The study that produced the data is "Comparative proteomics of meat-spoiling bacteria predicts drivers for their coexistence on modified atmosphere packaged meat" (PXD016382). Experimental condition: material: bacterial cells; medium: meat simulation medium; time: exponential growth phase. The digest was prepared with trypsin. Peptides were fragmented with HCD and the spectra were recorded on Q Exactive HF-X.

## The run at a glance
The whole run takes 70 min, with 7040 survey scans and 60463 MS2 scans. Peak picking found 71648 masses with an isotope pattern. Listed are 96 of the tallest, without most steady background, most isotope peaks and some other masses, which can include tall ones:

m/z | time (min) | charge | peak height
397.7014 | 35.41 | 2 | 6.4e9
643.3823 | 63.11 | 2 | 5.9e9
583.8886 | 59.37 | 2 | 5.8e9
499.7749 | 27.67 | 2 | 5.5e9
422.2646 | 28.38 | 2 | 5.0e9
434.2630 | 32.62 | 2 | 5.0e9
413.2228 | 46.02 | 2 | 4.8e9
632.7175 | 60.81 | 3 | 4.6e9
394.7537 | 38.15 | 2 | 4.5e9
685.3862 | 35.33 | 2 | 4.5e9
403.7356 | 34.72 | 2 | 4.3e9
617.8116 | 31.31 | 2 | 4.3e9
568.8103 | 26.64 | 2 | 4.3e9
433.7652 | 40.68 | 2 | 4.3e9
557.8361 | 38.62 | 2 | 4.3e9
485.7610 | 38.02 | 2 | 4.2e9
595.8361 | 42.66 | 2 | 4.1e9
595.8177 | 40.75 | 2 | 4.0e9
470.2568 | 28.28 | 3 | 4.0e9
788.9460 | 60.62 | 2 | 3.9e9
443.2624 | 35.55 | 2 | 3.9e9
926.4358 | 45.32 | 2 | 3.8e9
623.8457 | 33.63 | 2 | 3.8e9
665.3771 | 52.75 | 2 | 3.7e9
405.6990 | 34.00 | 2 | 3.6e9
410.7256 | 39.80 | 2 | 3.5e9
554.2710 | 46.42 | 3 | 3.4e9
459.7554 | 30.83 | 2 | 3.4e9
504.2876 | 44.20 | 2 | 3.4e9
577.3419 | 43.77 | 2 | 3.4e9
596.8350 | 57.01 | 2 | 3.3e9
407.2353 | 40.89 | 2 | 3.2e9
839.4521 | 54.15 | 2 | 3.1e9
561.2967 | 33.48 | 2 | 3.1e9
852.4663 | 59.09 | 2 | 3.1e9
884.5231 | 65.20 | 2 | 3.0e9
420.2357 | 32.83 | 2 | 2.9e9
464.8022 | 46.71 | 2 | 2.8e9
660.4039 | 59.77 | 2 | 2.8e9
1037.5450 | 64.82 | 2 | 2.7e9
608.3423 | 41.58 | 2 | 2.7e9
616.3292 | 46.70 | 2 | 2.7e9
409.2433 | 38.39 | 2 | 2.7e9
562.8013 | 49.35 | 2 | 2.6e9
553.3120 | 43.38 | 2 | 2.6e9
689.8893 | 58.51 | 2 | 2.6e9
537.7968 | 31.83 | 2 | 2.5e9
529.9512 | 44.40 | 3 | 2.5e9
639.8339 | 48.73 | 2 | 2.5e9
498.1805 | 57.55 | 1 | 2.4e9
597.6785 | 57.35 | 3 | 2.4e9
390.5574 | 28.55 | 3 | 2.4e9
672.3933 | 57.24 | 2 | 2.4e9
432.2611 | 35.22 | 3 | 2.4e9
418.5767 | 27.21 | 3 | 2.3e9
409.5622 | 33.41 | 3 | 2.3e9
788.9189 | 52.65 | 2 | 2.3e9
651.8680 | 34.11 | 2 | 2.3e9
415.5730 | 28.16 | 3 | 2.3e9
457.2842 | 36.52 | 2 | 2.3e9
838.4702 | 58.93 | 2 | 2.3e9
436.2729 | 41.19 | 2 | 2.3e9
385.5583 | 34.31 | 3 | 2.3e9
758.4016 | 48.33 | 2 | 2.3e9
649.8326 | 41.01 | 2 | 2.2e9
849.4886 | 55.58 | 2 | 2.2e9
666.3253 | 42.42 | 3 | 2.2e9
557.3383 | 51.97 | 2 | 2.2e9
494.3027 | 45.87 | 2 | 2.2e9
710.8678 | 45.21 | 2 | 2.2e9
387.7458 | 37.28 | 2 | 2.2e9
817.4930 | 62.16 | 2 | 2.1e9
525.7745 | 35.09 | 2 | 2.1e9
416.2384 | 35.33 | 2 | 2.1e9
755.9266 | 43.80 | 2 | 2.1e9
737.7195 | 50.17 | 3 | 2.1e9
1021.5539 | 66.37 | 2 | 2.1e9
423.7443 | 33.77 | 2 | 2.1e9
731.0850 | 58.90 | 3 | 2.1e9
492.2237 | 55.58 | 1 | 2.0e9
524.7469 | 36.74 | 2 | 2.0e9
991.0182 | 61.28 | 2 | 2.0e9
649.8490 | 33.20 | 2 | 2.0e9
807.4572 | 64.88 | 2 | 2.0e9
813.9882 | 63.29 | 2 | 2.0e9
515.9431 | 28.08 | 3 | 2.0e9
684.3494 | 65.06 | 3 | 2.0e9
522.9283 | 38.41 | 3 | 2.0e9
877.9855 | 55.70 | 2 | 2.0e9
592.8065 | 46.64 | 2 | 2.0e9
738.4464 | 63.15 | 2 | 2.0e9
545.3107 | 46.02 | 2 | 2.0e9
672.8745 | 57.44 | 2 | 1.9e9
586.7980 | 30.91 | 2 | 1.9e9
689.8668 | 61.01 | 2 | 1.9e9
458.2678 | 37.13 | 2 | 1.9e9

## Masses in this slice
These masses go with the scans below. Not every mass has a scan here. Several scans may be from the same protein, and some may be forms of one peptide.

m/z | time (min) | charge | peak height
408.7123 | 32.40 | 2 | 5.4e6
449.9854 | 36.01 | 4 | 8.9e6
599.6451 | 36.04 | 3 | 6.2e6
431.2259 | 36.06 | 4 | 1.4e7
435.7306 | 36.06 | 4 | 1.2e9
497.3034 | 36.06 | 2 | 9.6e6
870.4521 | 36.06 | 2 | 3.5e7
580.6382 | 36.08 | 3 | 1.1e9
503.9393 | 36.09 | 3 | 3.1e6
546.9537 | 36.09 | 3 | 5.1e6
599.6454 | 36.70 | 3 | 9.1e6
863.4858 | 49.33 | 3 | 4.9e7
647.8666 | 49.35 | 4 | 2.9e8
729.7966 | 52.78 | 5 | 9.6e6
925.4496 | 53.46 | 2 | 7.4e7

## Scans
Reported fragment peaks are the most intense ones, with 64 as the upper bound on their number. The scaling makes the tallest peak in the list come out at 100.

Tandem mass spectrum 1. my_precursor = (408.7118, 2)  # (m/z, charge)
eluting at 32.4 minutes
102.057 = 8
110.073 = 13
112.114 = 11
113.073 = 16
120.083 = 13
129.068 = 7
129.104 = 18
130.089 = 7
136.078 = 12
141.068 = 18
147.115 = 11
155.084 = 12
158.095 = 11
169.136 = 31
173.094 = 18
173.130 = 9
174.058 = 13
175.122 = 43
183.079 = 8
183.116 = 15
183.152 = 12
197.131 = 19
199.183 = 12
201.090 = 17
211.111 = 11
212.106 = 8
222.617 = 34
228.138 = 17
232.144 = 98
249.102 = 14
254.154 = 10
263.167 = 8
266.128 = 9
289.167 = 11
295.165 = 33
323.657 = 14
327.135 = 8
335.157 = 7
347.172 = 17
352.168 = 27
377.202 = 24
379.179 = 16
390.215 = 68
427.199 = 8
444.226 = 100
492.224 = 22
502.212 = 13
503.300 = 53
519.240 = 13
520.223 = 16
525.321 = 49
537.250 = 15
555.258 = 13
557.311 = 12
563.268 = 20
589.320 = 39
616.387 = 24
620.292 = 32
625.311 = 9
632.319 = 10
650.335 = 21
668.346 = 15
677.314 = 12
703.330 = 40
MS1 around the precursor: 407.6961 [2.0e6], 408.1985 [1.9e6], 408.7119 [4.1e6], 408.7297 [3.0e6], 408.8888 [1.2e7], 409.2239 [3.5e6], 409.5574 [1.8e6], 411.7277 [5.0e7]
Sequences that fit:
  (+26)-LGGADMAR: 0.55
From: Small ribosomal subunit protein uS3 (rpsC, A0A1D2KUI7), if the peptide is right
Assignments: 175.122 y1, 377.202 y3, 563.268 y5, 620.292 y6, 677.314 y7, 197.131 b2, 254.154 b3, 158.095 y1-NH3, 112.114 a1, 169.136 a2

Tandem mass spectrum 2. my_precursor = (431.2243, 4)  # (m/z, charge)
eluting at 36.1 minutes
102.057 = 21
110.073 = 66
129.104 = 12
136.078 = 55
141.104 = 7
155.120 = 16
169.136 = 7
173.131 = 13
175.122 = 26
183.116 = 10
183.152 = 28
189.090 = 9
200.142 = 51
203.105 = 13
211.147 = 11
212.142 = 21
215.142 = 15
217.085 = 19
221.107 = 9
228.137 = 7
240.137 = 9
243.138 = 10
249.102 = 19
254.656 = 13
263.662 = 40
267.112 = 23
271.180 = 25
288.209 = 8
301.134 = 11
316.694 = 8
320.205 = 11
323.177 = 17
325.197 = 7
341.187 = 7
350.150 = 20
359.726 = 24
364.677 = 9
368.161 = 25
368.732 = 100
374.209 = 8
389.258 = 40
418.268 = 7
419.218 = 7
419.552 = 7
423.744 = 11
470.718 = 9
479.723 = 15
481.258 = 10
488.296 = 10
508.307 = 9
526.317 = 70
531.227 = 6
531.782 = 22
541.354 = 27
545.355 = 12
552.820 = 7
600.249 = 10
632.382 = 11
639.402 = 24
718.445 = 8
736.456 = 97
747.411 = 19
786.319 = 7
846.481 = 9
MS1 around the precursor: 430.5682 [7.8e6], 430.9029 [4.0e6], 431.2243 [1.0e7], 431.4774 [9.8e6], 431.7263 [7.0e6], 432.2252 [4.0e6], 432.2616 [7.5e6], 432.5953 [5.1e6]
Sequences that fit:
  TEHYSEGT(-h2o)VPLHTLR: 0.80
  TEHYSE(-h2o)GTVPLHTLR: 0.05
The doubt is over which residue is modified.
From: Small ribosomal subunit protein uS3 (rpsC, A0A1D2KUI7)
Assignments, taking the likeliest candidate: 175.122 y1, 288.209 y2, 389.258 y3, 526.317 y4, 263.662 y4++, 639.402 y5, 320.205 y5++, 736.456 y6, 368.732 y6++, 418.268 y7++, 488.296 y9++, 552.820 y10++, 368.161 b3, 531.227 b4, 271.180 y2-NH3, 508.307 y4-H2O, 254.656 y4-H2O++, 718.445 y6-H2O, 359.726 y6-H2O++, 350.150 b3-H2O, 600.249 b5-H2O, 786.319 b7-H2O, 203.105 a2, 155.120 internal-T(-h2o)V-CO, 183.116 internal-T(-h2o)V, 183.152 internal-PL-CO, 189.090 internal-SE-CO, 211.147 internal-PL, 215.142 internal-TL, 217.085 internal-SE, 240.137 internal-GT(-h2o)V, 249.102 internal-EH-H2O, 267.112 internal-EH, 301.134 internal-HY, 102.057 imm E, 110.073 imm H, 136.078 imm Y

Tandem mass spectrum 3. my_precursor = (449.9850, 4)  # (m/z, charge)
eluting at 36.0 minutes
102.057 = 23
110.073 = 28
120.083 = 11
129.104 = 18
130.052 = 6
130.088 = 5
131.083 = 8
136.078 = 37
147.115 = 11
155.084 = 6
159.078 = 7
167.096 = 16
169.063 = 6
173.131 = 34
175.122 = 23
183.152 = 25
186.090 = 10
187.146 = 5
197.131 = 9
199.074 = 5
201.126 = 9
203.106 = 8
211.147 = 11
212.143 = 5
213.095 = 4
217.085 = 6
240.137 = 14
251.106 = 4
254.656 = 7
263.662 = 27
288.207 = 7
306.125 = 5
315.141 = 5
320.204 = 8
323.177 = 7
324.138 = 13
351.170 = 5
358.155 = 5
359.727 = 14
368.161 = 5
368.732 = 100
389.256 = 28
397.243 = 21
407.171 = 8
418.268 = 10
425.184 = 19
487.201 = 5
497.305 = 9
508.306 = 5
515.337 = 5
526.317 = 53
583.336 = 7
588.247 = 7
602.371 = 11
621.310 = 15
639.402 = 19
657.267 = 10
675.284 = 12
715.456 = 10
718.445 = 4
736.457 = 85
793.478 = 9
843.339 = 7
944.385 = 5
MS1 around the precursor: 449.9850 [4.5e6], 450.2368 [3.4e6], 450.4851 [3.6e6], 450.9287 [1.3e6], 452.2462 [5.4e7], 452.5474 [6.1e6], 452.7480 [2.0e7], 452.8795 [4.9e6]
Sequences that fit:
  (cam)-TEHYSEGTVPLHTLR: 0.65
  TEH(cam)YSEGTVPLHTLR: 0.20
The doubt is over which residue is modified.
From: Small ribosomal subunit protein uS3 (rpsC, A0A1D2KUI7)
Assignments, taking the likeliest candidate: 175.122 y1, 288.207 y2, 389.256 y3, 526.317 y4, 263.662 y4++, 639.402 y5, 320.204 y5++, 736.457 y6, 368.732 y6++, 418.268 y7++, 497.305 y9++, 159.078 b1, 425.184 b3, 213.095 b3++, 588.247 b4, 675.284 b5, 508.306 y4-H2O, 254.656 y4-H2O++, 718.445 y6-H2O, 359.727 y6-H2O++, 407.171 b3-H2O, 657.267 b5-H2O, 843.339 b7-H2O, 944.385 b8-H2O, 131.083 a1, 173.131 internal-TV-CO, 183.152 internal-PL-CO, 197.131 internal-VP, 199.074 internal-SE-H2O, 201.126 internal-TV, 211.147 internal-PL, 217.085 internal-SE, 251.106 internal-YS, 102.057 imm E, 110.073 imm H, 136.078 imm Y

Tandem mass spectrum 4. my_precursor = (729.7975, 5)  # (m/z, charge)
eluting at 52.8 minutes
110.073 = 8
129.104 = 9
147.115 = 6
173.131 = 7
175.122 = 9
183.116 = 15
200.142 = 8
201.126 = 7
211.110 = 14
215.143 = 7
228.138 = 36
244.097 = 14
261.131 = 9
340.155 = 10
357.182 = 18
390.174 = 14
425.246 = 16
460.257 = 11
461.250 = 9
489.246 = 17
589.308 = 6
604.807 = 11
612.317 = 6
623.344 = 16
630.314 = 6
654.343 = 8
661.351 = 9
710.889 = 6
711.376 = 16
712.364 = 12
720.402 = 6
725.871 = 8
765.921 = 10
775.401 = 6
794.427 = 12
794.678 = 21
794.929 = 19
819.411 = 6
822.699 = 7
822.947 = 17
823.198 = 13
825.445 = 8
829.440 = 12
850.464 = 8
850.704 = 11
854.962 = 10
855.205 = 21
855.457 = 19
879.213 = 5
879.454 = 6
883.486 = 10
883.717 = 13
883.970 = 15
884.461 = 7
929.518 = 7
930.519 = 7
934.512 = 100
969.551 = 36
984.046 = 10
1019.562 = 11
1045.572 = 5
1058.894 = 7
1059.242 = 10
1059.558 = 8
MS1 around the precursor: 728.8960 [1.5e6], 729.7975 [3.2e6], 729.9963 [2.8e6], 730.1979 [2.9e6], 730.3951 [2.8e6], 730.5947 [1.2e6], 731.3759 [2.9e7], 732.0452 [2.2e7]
Sequences that fit:
  LNELDTENIKPTTHAVPLTNVLREDVAAEGLDR via the M+1 peak: 0.85
From: Aspartyl/glutamyl-tRNA(Asn/Gln) amidotransferase subunit C (gatC, A0A1D2KBY5)
Assignments: 175.122 y1, 460.257 y4, 589.308 y5, 829.440 y15++, 934.512 y17++, 623.344 y17+++, 984.046 y18++, 1019.562 y19++, 825.445 y23+++, 1058.894 y29+++, 228.138 b2, 357.182 b3, 211.110 b2-NH3, 340.155 b3-NH3, 200.142 a2, 110.073 imm H

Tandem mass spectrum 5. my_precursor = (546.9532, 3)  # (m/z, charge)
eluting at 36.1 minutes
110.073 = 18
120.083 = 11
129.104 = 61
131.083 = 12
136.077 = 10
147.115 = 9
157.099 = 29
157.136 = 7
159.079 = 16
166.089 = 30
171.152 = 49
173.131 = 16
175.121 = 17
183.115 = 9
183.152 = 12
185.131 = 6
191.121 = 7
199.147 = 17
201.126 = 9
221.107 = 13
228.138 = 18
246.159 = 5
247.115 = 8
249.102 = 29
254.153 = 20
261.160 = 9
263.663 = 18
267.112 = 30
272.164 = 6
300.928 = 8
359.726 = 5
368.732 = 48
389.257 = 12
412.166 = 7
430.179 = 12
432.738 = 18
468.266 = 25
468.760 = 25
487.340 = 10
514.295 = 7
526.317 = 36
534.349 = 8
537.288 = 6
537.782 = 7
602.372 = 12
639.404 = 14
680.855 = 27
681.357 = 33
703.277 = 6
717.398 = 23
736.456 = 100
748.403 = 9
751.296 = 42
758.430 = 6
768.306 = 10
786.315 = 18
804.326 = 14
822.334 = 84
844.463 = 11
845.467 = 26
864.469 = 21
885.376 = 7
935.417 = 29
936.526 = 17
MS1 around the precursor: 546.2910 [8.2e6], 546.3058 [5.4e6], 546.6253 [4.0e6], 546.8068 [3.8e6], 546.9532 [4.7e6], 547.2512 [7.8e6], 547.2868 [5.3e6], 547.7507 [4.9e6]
Sequences that fit:
  EHYSEGTVPLHTLR: 0.99
From: Small ribosomal subunit protein uS3 (rpsC, A0A1D2KUI7)
Assignments: 175.121 y1, 389.257 y3, 526.317 y4, 263.663 y4++, 639.404 y5, 736.456 y6, 368.732 y6++, 267.112 b2, 430.179 b3, 703.277 b6, 804.326 b7, 359.726 y6-H2O++, 249.102 b2-H2O, 412.166 b3-H2O, 786.315 b7-H2O, 110.073 imm H, 136.077 imm Y

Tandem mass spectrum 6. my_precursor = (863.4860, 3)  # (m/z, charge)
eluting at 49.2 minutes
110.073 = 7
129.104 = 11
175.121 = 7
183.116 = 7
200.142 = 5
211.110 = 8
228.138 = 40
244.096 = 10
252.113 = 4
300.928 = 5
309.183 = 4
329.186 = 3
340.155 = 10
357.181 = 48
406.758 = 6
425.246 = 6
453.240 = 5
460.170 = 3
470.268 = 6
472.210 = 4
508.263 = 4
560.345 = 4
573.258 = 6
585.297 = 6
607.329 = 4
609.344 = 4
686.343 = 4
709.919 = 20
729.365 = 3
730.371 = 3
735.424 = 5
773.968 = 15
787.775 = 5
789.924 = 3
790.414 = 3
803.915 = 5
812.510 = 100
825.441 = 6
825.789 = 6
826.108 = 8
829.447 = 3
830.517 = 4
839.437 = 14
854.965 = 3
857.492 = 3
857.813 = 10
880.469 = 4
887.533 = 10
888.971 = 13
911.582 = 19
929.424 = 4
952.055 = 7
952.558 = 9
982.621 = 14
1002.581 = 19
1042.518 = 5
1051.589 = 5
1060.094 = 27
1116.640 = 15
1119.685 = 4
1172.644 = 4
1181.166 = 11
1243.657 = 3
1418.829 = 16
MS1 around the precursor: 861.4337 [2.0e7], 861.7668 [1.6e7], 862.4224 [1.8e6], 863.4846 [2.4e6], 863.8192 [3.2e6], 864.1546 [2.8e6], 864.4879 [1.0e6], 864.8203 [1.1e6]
Sequences that fit:
  LNELDTENIKPTTHAVPLTNVLR: 0.99
From: Aspartyl/glutamyl-tRNA(Asn/Gln) amidotransferase subunit C (gatC, A0A1D2KBY5)
Assignments: 175.121 y1, 812.510 y7, 406.758 y7++, 911.582 y8, 982.621 y9, 1119.685 y10, 560.345 y10++, 1418.829 y13, 709.919 y13++, 773.968 y14++, 830.517 y15++, 887.533 y16++, 952.055 y17++, 1002.581 y18++, 1060.094 y19++, 1116.640 y20++, 1181.166 y21++, 787.775 y21+++, 825.789 y22+++, 228.138 b2, 357.181 b3, 470.268 b4, 585.297 b5, 686.343 b6, 1042.518 b9, 803.915 b14++, 839.437 b15++, 888.971 b16++, 1051.589 y19-NH3++, 1172.644 y21-NH3++, 211.110 b2-NH3, 340.155 b3-NH3, 453.240 b4-NH3, 200.142 a2, 329.186 a3, 857.813 p-NH3+++, 244.096 internal-NE, 472.210 internal-NELD, 607.329 internal-PTTHAV, 110.073 imm H, 952.558 y17++ 13C

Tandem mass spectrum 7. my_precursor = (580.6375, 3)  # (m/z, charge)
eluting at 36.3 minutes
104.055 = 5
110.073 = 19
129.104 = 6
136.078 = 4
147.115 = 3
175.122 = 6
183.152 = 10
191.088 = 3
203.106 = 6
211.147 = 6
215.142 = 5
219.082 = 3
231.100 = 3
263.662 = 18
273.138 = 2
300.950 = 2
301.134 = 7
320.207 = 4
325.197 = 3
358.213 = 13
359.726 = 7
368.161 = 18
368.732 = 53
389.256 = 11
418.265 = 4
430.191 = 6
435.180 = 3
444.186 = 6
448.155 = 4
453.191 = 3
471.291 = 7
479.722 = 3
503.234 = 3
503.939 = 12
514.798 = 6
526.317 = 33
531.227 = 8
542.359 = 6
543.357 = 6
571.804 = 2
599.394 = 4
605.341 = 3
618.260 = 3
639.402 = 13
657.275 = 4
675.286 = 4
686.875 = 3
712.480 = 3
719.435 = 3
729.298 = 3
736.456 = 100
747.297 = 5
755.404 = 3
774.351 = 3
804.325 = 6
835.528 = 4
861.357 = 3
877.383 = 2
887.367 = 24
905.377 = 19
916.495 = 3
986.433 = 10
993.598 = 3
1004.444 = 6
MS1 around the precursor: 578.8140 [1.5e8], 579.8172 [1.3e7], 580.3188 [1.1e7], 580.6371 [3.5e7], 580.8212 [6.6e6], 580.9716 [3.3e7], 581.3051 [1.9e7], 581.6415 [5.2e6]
Against scan 5, the neutral mass is about 101.05 Da heavier. The two peak together, so the shorter may have broken off the longer in the ion source. Shared peaks include that scan's y1, y3, y4, y4++, y5, y6 and y6++. Moved by the same mass: scan 5's b2 to 368.161 (b3 here), b3 to 531.227 (b4 here), b6 to 804.325 (b7 here), b7 to 905.377 (b8 here).
Sequences that fit:
  TEHYSEGTVPLHTLR: 0.99
From: Small ribosomal subunit protein uS3 (rpsC, A0A1D2KUI7)
Assignments: 175.122 y1, 389.256 y3, 526.317 y4, 263.662 y4++, 639.402 y5, 320.207 y5++, 736.456 y6, 368.732 y6++, 835.528 y7, 418.265 y7++, 993.598 y9, 605.341 y11++, 686.875 y12++, 755.404 y13++, 503.939 y13+++, 231.100 b2, 368.161 b3, 531.227 b4, 618.260 b5, 747.297 b6, 804.325 b7, 905.377 b8, 453.191 b8++, 1004.444 b9, 719.435 y6-NH3, 359.726 y6-H2O++, 729.298 b6-H2O, 887.367 b8-H2O, 444.186 b8-H2O++, 986.433 b9-H2O, 203.106 a2, 503.234 a4, 877.383 a8, 183.152 internal-PL-CO, 211.147 internal-PL, 215.142 internal-TL, 273.138 internal-HY-CO, 301.134 internal-HY, 110.073 imm H, 136.078 imm Y

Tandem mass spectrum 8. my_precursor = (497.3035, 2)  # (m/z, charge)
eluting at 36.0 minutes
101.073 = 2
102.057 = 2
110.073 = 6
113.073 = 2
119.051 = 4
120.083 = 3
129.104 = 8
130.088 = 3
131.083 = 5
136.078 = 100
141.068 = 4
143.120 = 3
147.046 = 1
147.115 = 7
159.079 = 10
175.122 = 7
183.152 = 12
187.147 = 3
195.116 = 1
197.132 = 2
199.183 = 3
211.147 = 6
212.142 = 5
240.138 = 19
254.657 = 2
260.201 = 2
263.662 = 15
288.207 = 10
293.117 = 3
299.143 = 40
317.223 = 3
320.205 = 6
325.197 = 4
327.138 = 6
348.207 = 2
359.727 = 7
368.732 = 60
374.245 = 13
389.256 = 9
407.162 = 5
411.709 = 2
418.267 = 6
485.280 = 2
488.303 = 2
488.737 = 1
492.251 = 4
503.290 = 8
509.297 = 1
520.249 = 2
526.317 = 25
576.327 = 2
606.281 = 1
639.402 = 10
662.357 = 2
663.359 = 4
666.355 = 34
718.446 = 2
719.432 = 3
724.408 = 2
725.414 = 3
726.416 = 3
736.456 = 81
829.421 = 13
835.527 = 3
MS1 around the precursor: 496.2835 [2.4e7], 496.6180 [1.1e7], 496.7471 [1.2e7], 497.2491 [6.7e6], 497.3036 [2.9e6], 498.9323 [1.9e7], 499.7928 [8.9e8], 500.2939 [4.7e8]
Against scan 5, this peptide measures about 645.25 Da lighter. The two peak together, so the shorter may have broken off the longer in the ion source. The peaks in common include that scan's y1, y3, y4, y4++, y5, y6 and y6++. Shifted by that mass: scan 5's b7 to 159.079 (b2 here).
Sequences that fit:
  GTVPLHTLR: 0.99
From: Small ribosomal subunit protein uS3 (rpsC, A0A1D2KUI7)
Assignments: 175.122 y1, 288.207 y2, 389.256 y3, 526.317 y4, 263.662 y4++, 639.402 y5, 320.205 y5++, 736.456 y6, 368.732 y6++, 835.527 y7, 418.267 y7++, 159.079 b2, 254.657 y4-H2O++, 718.446 y6-H2O, 719.432 y6-NH3, 359.727 y6-H2O++, 141.068 b2-H2O, 240.138 b3-H2O, 131.083 a2, 183.152 internal-PL-CO, 197.132 internal-VP, 211.147 internal-PL, 348.207 internal-PLH, 110.073 imm H

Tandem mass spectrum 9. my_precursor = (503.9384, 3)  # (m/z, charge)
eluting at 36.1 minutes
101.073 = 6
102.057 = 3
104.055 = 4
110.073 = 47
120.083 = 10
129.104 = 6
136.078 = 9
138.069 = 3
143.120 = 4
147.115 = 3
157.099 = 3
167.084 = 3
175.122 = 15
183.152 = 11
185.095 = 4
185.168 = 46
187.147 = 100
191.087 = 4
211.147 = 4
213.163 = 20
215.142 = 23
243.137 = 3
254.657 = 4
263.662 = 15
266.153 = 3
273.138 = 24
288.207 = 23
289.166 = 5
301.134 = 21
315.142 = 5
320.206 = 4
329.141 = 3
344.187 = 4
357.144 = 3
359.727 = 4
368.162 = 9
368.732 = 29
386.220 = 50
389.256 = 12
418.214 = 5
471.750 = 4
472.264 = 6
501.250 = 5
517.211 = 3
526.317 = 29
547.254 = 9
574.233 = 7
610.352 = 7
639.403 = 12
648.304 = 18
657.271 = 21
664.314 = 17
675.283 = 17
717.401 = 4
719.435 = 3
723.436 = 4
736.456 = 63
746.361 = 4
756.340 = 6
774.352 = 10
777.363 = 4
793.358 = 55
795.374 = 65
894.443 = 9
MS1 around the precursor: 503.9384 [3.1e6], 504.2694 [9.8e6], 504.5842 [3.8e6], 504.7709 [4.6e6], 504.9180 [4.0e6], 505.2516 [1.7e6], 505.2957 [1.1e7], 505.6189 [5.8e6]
Relative to scan 5, the neutral mass is about 129.04 Da lighter. The two peak together, so the shorter may have broken off the longer in the ion source. Shared peaks include that scan's y1, y3, y4, y4++, y5, y6 and y6++. Moved by the same mass: that scan's b3 to 301.134 (b2 here), b6 to 574.233 (b5 here), b7 to 675.283 (b6 here).
Sequences that fit:
  HYSEGTVPLHTLR: 0.99
From: Small ribosomal subunit protein uS3 (rpsC, A0A1D2KUI7)
Assignments: 175.122 y1, 288.207 y2, 389.256 y3, 526.317 y4, 263.662 y4++, 639.403 y5, 320.206 y5++, 736.456 y6, 368.732 y6++, 301.134 b2, 517.211 b4, 574.233 b5, 675.283 b6, 774.352 b7, 254.657 y4-H2O++, 719.435 y6-NH3, 359.727 y6-H2O++, 657.271 b6-H2O, 329.141 b6-H2O++, 756.340 b7-H2O, 273.138 a2, 746.361 a7, 183.152 internal-PL-CO, 187.147 internal-TL-CO, 211.147 internal-PL, 215.142 internal-TL, 102.057 imm E, 110.073 imm H, 136.078 imm Y

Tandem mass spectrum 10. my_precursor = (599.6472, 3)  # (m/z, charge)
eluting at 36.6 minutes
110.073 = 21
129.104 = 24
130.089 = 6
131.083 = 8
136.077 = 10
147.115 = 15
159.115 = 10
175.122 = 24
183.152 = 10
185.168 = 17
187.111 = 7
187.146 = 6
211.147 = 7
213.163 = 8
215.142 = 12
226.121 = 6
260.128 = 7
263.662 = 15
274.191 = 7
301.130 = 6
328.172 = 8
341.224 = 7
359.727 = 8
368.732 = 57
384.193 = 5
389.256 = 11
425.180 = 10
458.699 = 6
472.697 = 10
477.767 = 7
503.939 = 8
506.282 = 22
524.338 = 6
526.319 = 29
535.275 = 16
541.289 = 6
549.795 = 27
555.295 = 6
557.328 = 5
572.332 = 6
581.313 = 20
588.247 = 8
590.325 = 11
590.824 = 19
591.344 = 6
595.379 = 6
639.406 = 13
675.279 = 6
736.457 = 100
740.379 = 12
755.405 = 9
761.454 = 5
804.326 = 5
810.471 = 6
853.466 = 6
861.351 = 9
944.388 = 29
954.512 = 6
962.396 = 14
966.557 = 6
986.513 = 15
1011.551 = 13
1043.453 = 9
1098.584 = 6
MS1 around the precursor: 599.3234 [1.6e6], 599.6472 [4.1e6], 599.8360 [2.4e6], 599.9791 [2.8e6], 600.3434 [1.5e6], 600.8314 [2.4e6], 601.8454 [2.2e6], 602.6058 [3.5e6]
Compared with scan 7, the neutral mass is about 57.03 Da heavier. The peaks in common include scan 7's y3, y4, y4++, y5, y6, y6++, y13++ and y13+++. Moved by the same mass: scan 7's b3 to 425.180, b4 to 588.247, b5 to 675.279, b6 to 804.326, b7 to 861.351.
Sequences that fit:
  (cam)-TEHYSEGTVPLHTLR: 0.55
  TE(cam)HYSEGTVPLHTLR: 0.10
  TEH(cam)YSEGTVPLHTLR: 0.05
The doubt is over which residue is modified.
From: Small ribosomal subunit protein uS3 (rpsC, A0A1D2KUI7), if the peptide is right
Assignments, taking the likeliest candidate: 175.122 y1, 389.256 y3, 526.319 y4, 263.662 y4++, 639.406 y5, 736.457 y6, 368.732 y6++, 755.405 y13++, 503.939 y13+++, 425.180 b3, 588.247 b4, 675.279 b5, 804.326 b6, 861.351 b7, 962.396 b8, 359.727 y6-H2O++, 944.388 b8-H2O, 472.697 b8-H2O++, 1043.453 b9-H2O, 131.083 a1, 260.128 a2, 183.152 internal-PL-CO, 187.146 internal-TL-CO, 211.147 internal-PL, 215.142 internal-TL, 110.073 imm H, 136.077 imm Y

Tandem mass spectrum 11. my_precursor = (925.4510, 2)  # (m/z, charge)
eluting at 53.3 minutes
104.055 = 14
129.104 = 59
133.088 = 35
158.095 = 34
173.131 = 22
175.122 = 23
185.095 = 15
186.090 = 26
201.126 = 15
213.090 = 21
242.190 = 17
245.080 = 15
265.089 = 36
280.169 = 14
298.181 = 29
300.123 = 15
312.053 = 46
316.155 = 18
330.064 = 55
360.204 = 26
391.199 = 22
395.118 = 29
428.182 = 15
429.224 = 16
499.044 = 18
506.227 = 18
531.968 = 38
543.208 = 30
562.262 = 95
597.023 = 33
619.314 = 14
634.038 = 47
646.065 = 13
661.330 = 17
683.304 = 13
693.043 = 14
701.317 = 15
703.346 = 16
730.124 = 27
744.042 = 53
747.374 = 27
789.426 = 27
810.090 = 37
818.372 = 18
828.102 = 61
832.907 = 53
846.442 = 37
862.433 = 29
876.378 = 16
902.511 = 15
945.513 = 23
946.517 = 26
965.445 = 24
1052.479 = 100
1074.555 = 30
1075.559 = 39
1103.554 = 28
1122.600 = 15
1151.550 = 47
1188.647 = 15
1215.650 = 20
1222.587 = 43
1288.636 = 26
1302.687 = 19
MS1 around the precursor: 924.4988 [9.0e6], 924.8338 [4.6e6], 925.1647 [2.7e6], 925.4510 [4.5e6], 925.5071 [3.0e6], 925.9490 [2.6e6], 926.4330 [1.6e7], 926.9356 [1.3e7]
Sequences that fit:
  NAPDSQDGYIKVPSIMD: 0.99
From: Aspartyl/glutamyl-tRNA(Asn/Gln) amidotransferase subunit C (gatC, A0A1D2KBY5)
Assignments: 265.089 y2, 562.262 y5, 661.330 y6, 789.426 y7, 902.511 y8, 1122.600 y10, 619.314 y11++, 832.907 y15++, 186.090 b2, 1288.636 b12, 158.095 a2, 280.169 internal-PSI-H2O, 298.181 internal-PSI, 300.123 internal-PDS, 428.182 internal-PDSQ, 429.224 internal-PSIM, 543.208 internal-PDSQD, 104.055 imm M
Another precursor seems to contribute: SLDEGQAVSFDVEDGQR, charge 2, m/z 926.43; its peaks: 175.122 y1, 201.126 b2, 316.155 b3, 360.204 y3, 701.317 b7, 703.346 y6, 818.372 y7, 965.445 y8, 1052.479 y9, 1151.550 y10, 1222.587 y11

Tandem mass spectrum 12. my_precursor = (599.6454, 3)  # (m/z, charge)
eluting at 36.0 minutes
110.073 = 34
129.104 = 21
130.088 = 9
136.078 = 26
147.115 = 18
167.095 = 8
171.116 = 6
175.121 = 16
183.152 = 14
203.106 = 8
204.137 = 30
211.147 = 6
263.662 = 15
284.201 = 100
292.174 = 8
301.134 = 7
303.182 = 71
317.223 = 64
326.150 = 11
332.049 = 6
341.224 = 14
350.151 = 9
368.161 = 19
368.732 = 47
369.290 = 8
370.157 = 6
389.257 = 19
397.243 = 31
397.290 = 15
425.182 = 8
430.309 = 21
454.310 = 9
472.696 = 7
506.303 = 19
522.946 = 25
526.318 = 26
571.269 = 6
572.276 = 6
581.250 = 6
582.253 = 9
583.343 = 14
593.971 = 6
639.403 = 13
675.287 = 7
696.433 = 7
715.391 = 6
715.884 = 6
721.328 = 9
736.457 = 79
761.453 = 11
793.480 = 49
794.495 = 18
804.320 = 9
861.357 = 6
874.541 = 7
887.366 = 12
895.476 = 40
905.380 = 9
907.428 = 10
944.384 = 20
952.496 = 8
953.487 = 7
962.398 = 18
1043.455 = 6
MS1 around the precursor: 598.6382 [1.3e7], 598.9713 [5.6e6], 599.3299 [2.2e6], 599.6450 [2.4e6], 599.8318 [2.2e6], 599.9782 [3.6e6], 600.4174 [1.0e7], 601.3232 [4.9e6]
Relative to scan 7, this peptide measures about 57.02 Da heavier. The peaks in common include that scan's b3, y1, y3, y4, y4++, y5, y6 and y6++. Shifted by that mass, divided by the ion's charge: scan 7's b6 to 804.320, b7 to 861.357, b8 to 962.398, y12++ to 715.391, y13+++ to 522.946.
Sequences that fit:
  TEHYSE(cam)GTVPLHTLR: 0.50
  TEH(cam)YSEGTVPLHTLR: 0.10
The doubt is over which residue is modified.
From: Small ribosomal subunit protein uS3 (rpsC, A0A1D2KUI7), if the peptide is right
Assignments, taking the likeliest candidate: 175.121 y1, 389.257 y3, 526.318 y4, 263.662 y4++, 639.403 y5, 736.457 y6, 368.732 y6++, 715.391 y12++, 522.946 y13+++, 368.161 b3, 804.320 b6, 861.357 b7, 962.398 b8, 350.151 b3-H2O, 944.384 b8-H2O, 472.696 b8-H2O++, 1043.455 b9-H2O, 203.106 a2, 593.971 p-NH3+++, 110.073 imm H, 136.078 imm Y

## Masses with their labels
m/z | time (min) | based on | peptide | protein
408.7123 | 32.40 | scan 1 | (+26)-LGGADMAR (uncertain) | rpsC, if the peptide is right
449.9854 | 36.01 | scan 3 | (cam)-TEHYSEGTVPLHTLR (site uncertain) | rpsC
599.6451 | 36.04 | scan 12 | TEHYSE(cam)GTVPLHTLR (uncertain) | rpsC, if the peptide is right
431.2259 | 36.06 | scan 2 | TEHYSEGT(-h2o)VPLHTLR (site uncertain) | rpsC
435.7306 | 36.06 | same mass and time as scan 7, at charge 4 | TEHYSEGTVPLHTLR | rpsC
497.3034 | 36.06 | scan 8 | GTVPLHTLR | rpsC
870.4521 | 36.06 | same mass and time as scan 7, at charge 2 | TEHYSEGTVPLHTLR | rpsC
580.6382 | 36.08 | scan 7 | TEHYSEGTVPLHTLR | rpsC
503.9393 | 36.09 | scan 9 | HYSEGTVPLHTLR | rpsC
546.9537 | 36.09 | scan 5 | EHYSEGTVPLHTLR | rpsC
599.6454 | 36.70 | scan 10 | (cam)-TEHYSEGTVPLHTLR (uncertain) | rpsC, if the peptide is right
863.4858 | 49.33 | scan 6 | LNELDTENIKPTTHAVPLTNVLR | gatC
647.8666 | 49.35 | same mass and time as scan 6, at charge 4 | LNELDTENIKPTTHAVPLTNVLR | gatC
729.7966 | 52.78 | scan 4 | LNELDTENIKPTTHAVPLTNVLREDVAAEGLDR via the M+1 peak | gatC
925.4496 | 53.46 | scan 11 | NAPDSQDGYIKVPSIMD | gatC

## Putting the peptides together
- Scans 2, 3, 5, 7, 8 and 9: 4 peptides of Small ribosomal subunit protein uS3 (rpsC, A0A1D2KUI7). These scans cover residues 164-178 of its 220 residues. Scans 1, 10 and 12 may belong here too.
- Scans 4, 6 and 11: 3 peptides of Aspartyl/glutamyl-tRNA(Asn/Gln) amidotransferase subunit C (gatC, A0A1D2KBY5). These scans cover residues 42-74 and 80-96 of its 96 residues.